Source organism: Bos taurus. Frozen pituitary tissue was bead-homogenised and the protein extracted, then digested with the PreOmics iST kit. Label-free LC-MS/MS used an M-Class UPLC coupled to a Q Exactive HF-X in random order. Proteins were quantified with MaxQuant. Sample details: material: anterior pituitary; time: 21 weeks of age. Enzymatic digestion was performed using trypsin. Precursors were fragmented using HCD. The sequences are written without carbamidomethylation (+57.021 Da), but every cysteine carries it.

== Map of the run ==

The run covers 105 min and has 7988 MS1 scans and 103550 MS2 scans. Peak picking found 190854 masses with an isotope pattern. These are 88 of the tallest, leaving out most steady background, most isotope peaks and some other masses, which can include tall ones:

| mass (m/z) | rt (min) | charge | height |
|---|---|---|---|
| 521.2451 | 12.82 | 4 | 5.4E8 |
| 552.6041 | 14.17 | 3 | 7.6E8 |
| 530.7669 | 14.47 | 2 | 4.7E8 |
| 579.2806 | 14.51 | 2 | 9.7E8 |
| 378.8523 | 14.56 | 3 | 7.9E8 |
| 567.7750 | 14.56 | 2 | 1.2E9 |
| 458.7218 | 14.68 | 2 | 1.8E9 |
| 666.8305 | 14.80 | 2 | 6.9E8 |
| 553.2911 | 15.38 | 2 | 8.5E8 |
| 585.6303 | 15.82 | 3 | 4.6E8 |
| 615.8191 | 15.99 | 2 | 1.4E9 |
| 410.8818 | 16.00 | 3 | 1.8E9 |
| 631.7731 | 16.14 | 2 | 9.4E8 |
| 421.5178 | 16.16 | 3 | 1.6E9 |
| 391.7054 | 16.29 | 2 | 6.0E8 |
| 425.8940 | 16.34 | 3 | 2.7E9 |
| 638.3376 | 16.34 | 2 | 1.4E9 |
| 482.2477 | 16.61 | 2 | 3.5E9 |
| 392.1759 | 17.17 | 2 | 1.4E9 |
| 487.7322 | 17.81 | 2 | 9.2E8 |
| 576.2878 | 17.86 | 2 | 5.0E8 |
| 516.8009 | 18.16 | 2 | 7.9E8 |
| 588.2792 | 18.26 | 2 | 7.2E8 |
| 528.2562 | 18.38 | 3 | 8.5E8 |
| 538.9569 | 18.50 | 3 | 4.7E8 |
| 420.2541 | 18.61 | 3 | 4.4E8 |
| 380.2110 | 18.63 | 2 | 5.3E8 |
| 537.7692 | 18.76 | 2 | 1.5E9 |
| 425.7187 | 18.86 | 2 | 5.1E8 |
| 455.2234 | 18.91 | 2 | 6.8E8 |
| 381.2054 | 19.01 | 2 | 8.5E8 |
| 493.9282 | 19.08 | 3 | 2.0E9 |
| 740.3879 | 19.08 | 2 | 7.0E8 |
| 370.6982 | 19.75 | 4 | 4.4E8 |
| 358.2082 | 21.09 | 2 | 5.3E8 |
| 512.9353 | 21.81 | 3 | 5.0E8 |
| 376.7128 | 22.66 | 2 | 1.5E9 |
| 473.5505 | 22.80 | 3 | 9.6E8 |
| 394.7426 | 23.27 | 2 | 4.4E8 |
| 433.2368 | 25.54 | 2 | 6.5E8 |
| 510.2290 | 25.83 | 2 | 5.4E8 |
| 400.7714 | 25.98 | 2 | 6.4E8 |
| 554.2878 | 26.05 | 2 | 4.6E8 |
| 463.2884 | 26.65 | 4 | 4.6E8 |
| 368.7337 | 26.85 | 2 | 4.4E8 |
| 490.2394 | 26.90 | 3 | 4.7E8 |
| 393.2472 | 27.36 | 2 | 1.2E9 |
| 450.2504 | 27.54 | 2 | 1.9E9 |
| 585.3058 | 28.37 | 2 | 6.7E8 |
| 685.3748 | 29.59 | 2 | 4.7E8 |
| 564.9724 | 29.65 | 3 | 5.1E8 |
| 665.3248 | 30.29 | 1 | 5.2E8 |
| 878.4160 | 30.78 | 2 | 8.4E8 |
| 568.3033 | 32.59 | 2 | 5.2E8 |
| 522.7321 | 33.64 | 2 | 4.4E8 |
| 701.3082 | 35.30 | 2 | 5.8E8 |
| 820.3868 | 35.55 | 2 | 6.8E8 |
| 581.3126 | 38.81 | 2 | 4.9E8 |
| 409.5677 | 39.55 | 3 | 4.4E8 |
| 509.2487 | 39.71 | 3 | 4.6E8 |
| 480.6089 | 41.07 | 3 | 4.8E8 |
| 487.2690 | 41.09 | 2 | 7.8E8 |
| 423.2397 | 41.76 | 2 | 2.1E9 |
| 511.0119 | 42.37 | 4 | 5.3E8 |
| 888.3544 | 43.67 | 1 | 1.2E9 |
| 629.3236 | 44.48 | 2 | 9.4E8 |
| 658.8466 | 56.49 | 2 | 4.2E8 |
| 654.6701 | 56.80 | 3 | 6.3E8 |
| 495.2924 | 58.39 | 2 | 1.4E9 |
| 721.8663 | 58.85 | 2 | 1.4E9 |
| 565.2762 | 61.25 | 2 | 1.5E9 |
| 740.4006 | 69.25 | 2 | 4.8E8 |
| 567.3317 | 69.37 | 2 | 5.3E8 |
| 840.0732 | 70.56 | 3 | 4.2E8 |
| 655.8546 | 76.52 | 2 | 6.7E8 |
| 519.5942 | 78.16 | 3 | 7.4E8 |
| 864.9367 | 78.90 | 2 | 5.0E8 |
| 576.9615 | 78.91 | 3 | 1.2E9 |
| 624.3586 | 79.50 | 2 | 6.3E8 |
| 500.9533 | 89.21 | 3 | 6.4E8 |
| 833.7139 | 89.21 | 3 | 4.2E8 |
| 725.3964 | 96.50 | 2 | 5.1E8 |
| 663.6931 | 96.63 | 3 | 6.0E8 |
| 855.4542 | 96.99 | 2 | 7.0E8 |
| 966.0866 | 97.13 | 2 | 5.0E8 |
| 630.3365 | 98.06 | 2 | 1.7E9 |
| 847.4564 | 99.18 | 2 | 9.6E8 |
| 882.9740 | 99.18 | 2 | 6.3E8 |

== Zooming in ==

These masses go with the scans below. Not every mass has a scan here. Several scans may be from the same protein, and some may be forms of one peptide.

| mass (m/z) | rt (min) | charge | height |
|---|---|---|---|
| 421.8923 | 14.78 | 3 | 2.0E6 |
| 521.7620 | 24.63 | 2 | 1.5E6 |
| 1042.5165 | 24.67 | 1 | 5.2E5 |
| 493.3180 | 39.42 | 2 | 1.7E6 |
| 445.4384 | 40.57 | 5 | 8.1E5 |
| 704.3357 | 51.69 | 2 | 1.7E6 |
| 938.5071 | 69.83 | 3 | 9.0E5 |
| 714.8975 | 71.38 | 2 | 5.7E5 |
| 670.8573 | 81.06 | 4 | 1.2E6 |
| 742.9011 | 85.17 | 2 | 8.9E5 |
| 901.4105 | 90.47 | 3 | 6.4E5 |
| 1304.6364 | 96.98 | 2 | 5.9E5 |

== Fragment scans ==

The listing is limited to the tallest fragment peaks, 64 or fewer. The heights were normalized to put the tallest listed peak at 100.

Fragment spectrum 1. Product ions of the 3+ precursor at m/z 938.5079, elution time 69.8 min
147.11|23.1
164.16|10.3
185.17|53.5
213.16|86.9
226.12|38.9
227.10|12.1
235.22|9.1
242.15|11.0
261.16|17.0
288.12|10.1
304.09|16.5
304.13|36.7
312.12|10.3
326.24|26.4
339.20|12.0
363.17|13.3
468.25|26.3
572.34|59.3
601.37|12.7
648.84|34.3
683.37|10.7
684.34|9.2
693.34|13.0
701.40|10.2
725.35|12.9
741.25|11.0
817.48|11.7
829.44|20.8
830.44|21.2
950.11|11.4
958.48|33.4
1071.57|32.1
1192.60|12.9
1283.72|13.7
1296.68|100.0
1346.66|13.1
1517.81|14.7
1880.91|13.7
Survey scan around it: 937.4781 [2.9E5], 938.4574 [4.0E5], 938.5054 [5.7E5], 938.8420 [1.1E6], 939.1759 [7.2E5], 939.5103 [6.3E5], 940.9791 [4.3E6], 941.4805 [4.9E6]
Identified fragments: 147.11 y1, 572.34 y5, 829.44 y7, 958.48 y8, 1071.57 y9, 1296.68 y11, 648.84 y11(2+), 213.16 b2, 326.24 b3, 601.37 b5, 1283.72 b11, 1517.81 b13, 683.37 y6-H2O, 185.17 a2, 226.12 int PQ, 227.10 int PE, 242.15 int IQ, 261.16 int IF, 339.20 int PQL, 468.25 int PEIQ, 725.35 int PQLEQE, 830.44 y7 M+1
Top hit: IVIFQSKPEIQYAPQLEQEPTNLK, 90%

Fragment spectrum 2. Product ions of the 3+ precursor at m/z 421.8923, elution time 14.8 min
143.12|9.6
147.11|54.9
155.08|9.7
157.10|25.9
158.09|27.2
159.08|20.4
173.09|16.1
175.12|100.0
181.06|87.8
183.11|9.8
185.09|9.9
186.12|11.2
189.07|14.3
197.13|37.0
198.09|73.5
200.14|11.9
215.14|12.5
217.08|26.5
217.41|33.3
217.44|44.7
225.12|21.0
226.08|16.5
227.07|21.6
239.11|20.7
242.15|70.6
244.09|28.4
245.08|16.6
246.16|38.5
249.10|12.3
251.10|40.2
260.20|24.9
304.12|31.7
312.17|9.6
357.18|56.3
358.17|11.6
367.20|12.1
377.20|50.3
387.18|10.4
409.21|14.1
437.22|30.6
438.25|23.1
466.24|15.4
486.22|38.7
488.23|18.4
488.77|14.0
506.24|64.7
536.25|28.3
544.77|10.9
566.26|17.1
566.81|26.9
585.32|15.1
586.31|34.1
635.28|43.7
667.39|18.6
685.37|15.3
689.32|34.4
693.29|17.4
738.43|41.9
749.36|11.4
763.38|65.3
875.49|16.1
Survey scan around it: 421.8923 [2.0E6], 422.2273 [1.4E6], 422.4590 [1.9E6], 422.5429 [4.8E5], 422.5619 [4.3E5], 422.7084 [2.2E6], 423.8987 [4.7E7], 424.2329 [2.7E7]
Identified fragments: 147.11 y1, 260.20 y2, 667.39 y6, 738.43 y7, 875.49 y8, 438.25 y8(2+), 488.77 y9(2+), 566.81 y11(2+), 189.07 b2
Top hit: MGVTHAAQAHLK, 90%

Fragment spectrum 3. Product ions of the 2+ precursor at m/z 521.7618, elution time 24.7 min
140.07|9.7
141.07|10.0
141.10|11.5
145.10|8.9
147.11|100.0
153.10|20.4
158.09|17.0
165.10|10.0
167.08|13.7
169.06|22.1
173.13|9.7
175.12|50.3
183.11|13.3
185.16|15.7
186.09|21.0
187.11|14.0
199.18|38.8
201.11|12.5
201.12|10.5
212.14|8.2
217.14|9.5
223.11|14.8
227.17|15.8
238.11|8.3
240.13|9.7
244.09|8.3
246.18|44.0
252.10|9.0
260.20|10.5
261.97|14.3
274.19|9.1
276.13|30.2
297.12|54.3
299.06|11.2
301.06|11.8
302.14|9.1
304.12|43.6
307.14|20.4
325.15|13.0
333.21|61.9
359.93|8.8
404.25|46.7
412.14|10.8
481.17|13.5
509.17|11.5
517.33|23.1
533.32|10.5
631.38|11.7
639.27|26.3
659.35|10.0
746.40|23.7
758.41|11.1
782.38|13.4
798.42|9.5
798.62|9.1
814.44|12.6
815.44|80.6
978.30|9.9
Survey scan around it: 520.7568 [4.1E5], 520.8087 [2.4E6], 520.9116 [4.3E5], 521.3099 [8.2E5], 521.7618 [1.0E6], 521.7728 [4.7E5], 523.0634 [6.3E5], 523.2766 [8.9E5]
Identified fragments: 147.11 y1, 246.18 y2, 333.21 y3, 404.25 y4, 517.33 y5, 746.40 y7, 169.06 b2, 297.12 b3, 412.14 b4, 639.27 b6, 509.17 b5-NH3, 141.07 a2
Top hit: (-17.03)-QGQDNLASVK, 99%

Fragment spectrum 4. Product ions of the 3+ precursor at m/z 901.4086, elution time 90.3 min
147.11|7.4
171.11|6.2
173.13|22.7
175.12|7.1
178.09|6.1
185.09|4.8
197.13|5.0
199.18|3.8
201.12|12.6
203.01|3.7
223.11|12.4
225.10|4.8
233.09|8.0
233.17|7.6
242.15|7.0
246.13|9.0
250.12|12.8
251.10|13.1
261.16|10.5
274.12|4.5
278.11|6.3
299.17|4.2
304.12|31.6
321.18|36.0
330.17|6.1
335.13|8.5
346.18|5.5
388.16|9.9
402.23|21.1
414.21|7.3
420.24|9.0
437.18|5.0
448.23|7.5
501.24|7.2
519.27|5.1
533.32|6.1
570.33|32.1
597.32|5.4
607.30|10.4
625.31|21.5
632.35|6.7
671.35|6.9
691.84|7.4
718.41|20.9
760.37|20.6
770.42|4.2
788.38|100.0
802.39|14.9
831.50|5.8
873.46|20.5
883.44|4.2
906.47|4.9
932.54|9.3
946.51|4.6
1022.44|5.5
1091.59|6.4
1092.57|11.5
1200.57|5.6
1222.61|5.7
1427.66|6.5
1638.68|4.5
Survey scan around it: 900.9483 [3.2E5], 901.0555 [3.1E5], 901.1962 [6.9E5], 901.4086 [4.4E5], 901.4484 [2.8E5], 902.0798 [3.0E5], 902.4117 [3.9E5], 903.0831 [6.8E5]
Identified fragments: 147.11 y1, 321.18 y3, 420.24 y4, 533.32 y5, 718.41 y7, 831.50 y8, 932.54 y9, 1092.57 y10, 201.12 b2, 330.17 b3, 1022.44 b9, 402.23 y4-H2O, 173.13 a2
Top hit: TVELSDDDFLGECECTLGQIVSSK, 90%

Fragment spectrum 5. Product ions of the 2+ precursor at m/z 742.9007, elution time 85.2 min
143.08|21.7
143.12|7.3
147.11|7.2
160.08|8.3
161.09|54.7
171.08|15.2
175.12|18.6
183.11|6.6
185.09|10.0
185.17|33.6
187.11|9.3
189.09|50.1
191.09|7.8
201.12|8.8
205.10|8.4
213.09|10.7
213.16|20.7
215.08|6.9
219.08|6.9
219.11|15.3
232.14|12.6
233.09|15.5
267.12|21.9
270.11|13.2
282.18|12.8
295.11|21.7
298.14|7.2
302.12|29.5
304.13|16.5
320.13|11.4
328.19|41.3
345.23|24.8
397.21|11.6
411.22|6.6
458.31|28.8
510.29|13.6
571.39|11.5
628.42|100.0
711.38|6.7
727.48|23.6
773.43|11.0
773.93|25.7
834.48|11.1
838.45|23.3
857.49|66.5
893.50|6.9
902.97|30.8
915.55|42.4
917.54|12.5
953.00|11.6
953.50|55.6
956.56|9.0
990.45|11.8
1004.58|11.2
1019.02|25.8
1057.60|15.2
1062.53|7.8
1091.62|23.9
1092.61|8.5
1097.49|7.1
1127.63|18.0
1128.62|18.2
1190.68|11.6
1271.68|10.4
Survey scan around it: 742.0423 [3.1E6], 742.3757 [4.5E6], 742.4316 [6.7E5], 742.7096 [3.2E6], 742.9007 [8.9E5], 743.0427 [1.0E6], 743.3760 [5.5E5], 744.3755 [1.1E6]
Identified fragments: 175.12 y1, 458.31 y4, 834.48 y7, 1004.58 y9, 1091.62 y10, 1190.68 y11, 295.11 b2, 267.12 a2
Top hit: YMVSGINVYGILR, 90%
Likely co-fragmented peptide: TSMTEEYRVPDGMVGLIIGR [z=3] - 189.09 b2, 232.14 y2, 320.13 b3, 345.23 y3, 571.39 y5, 628.42 y6, 727.48 y7, 915.55 y9, 1097.49 b9, 1127.63 y11

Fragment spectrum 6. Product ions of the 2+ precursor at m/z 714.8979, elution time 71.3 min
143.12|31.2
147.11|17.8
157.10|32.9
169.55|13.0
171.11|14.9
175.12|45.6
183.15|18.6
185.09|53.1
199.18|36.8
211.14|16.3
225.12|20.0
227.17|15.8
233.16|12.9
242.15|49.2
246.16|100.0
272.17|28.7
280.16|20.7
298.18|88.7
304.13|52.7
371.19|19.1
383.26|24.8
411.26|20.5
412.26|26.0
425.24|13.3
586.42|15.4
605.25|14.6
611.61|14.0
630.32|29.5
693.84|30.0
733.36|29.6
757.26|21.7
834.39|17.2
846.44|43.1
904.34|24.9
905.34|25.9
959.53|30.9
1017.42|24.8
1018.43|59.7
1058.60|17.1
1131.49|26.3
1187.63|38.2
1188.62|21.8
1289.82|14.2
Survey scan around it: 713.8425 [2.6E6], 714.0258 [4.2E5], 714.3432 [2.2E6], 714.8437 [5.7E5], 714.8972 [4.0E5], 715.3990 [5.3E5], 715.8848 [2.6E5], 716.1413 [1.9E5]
Identified fragments: 175.12 y1, 733.36 y6, 846.44 y7, 959.53 y8, 1058.60 y9, 1187.63 y10, 242.15 b2, 371.19 b3, 225.12 b2-NH3
Top hit: LQEVLLCADLVR, 99%

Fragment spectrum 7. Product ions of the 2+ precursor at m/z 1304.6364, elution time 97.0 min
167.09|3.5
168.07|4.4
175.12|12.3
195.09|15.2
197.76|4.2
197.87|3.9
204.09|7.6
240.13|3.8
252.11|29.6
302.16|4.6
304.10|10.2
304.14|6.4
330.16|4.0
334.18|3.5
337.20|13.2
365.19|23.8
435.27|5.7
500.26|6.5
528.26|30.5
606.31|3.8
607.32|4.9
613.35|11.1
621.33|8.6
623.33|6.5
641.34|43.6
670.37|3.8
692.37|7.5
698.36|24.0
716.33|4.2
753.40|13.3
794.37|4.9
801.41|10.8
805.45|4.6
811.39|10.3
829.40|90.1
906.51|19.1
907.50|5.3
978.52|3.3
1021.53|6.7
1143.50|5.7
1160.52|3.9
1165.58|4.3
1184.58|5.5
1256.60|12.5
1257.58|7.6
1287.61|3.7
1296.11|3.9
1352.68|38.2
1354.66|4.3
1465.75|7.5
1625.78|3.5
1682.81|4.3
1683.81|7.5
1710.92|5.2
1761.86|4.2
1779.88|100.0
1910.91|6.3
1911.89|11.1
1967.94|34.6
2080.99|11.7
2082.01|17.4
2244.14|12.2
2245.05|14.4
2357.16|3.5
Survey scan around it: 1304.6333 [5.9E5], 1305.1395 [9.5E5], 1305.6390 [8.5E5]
Identified fragments: 175.12 y1, 435.27 y3, 621.33 y5, 692.37 y6, 805.45 y7, 906.51 y8, 1021.53 y9, 1184.58 y10, 1352.68 y12, 1465.75 y13, 1625.78 y14, 1682.81 y15, 1779.88 y16, 1910.91 y17, 1967.94 y18, 2080.99 y19, 2357.16 y21, 195.09 b2, 252.11 b3, 365.19 b4, 528.26 b5, 641.34 b6, 698.36 b7, 829.40 b8, 1143.50 b11, 1256.60 b12, 794.37 b15(2+), 1761.86 y16-H2O, 623.33 b6-H2O, 811.39 b8-H2O, 167.09 a2, 337.20 a4, 500.26 a5, 670.37 a7, 801.41 a8, 1296.11 precursor-NH3(2+), 334.18 int GIY, 1683.81 y15 M+1, 2082.01 y19 M+1
Top hit: GHGIYLGMPGCLPAYDTLAGEFIR, 99%

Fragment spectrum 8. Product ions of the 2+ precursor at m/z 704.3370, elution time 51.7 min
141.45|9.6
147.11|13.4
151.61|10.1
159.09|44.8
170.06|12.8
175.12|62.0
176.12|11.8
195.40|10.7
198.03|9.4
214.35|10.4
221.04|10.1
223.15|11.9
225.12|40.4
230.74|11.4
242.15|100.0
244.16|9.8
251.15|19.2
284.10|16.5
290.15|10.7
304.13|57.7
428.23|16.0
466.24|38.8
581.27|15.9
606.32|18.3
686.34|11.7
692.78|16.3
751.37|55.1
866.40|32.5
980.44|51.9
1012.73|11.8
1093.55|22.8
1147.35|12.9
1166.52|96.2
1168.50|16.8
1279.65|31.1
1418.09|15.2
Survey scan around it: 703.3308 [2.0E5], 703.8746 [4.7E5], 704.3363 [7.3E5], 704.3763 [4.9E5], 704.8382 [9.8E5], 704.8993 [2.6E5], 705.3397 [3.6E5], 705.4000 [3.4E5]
Identified fragments: 175.12 y1, 466.24 y3, 581.27 y4, 751.37 y6, 866.40 y7, 980.44 y8, 1166.52 y9, 242.15 b2, 428.23 b3, 225.12 b2-NH3, 159.09 immonium W, 176.12 y1 M+1
Top hit: IQWNDGLDQYR, 99%

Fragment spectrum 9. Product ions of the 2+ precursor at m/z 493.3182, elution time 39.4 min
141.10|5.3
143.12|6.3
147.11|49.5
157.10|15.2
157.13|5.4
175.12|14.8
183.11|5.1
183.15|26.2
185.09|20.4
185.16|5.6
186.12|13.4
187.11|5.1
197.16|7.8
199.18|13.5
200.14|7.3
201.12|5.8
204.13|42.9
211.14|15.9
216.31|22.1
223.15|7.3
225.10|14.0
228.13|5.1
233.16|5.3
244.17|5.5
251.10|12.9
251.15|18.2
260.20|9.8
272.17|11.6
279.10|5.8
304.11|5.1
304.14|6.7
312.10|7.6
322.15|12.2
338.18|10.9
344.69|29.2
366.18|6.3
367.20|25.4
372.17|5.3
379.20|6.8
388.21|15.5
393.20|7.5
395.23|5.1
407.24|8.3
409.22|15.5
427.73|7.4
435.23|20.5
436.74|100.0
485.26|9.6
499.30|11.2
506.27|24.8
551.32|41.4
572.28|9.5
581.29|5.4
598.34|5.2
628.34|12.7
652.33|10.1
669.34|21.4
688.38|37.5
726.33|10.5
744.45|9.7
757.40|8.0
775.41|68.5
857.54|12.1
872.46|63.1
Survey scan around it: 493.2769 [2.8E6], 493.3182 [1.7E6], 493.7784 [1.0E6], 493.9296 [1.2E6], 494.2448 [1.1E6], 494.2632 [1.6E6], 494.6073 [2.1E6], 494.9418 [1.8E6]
Identified fragments: 147.11 y1, 260.20 y2, 744.45 y6, 857.54 y7
Top hit: KLEELLIK, 90%

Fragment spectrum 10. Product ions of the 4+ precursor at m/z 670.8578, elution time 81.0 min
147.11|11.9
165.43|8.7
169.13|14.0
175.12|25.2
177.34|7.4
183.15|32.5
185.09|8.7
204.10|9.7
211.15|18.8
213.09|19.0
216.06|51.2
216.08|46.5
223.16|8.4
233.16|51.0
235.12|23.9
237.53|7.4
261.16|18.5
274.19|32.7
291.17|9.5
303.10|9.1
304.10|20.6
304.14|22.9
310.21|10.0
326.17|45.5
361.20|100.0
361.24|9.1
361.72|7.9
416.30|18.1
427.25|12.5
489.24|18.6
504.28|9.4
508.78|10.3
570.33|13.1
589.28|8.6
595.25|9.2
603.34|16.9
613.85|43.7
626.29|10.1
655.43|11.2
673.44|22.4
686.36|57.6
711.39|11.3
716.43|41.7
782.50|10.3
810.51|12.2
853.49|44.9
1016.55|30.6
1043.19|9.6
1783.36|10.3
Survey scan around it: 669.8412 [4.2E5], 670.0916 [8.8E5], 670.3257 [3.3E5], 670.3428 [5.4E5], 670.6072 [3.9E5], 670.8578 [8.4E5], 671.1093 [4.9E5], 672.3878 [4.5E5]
Identified fragments: 175.12 y1, 361.20 y2, 686.36 y5, 235.12 b2, 673.44 b6, 810.51 b7, 711.39 b13(2+), 655.43 b6-H2O, 310.21 int PVL, 326.17 int PLD
Top hit: HPVLLLHPLGGWTKDDDVPLDWR as its M+1 isotope, 90%

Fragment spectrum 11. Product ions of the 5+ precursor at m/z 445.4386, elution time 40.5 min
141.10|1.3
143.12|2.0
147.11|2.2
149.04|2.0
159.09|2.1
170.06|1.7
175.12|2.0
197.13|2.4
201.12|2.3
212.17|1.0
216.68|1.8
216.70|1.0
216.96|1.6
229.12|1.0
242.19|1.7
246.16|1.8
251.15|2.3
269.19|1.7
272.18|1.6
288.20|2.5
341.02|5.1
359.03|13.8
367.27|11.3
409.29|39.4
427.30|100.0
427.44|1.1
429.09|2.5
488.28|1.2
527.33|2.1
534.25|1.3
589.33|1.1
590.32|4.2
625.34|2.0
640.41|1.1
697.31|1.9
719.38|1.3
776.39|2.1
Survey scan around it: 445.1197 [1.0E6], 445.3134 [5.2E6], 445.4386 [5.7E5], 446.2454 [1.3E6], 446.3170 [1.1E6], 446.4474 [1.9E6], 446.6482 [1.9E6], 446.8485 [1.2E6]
Identified fragments: 175.12 y1, 246.16 y2, 488.28 y4, 625.34 y5, 251.15 b2
Top hit: LHLGSTPHNLTEANIHELAR, 90%

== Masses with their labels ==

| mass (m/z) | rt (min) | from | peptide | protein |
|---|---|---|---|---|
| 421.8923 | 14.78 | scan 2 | MGVTHAAQAHLK | SARDH |
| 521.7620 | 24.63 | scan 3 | (-17.03)-QGQDNLASVK | ERP29 |
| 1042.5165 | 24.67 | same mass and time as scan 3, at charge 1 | (-17.03)-QGQDNLASVK | ERP29 |
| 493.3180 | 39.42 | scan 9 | KLEELLIK | SUPT6H |
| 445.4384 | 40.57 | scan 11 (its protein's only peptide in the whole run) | LHLGSTPHNLTEANIHELAR | VPS4A (rests on one peptide) |
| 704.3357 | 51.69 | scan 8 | IQWNDGLDQYR | PAPSS2 |
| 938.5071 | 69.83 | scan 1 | IVIFQSKPEIQYAPQLEQEPTNLK | TMEM59 |
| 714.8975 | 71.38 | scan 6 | LQEVLLCADLVR | CHCHD6 |
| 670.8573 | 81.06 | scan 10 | HPVLLLHPLGGWTKDDDVPLDWR as its M+1 isotope | PAPSS2 |
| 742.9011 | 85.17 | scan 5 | YMVSGINVYGILR | GPAA1 |
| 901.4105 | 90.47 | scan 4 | TVELSDDDFLGECECTLGQIVSSK | CPNE3 |
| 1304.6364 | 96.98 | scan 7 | GHGIYLGMPGCLPAYDTLAGEFIR | ERP29 |

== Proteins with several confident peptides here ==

- Scans 3 and 7: 2 peptides of Endoplasmic reticulum resident protein 29 (ERP29, P81623). These scans cover residues 144-167 and 180-189 of its 258 residues.
- Scans 8 and 10: 2 peptides of 3'-phosphoadenosine 5'-phosphosulfate synthase 2 (PAPSS2, A0AAA9SQ55). These scans cover residues 383-393 and 442-464 of its 621 residues.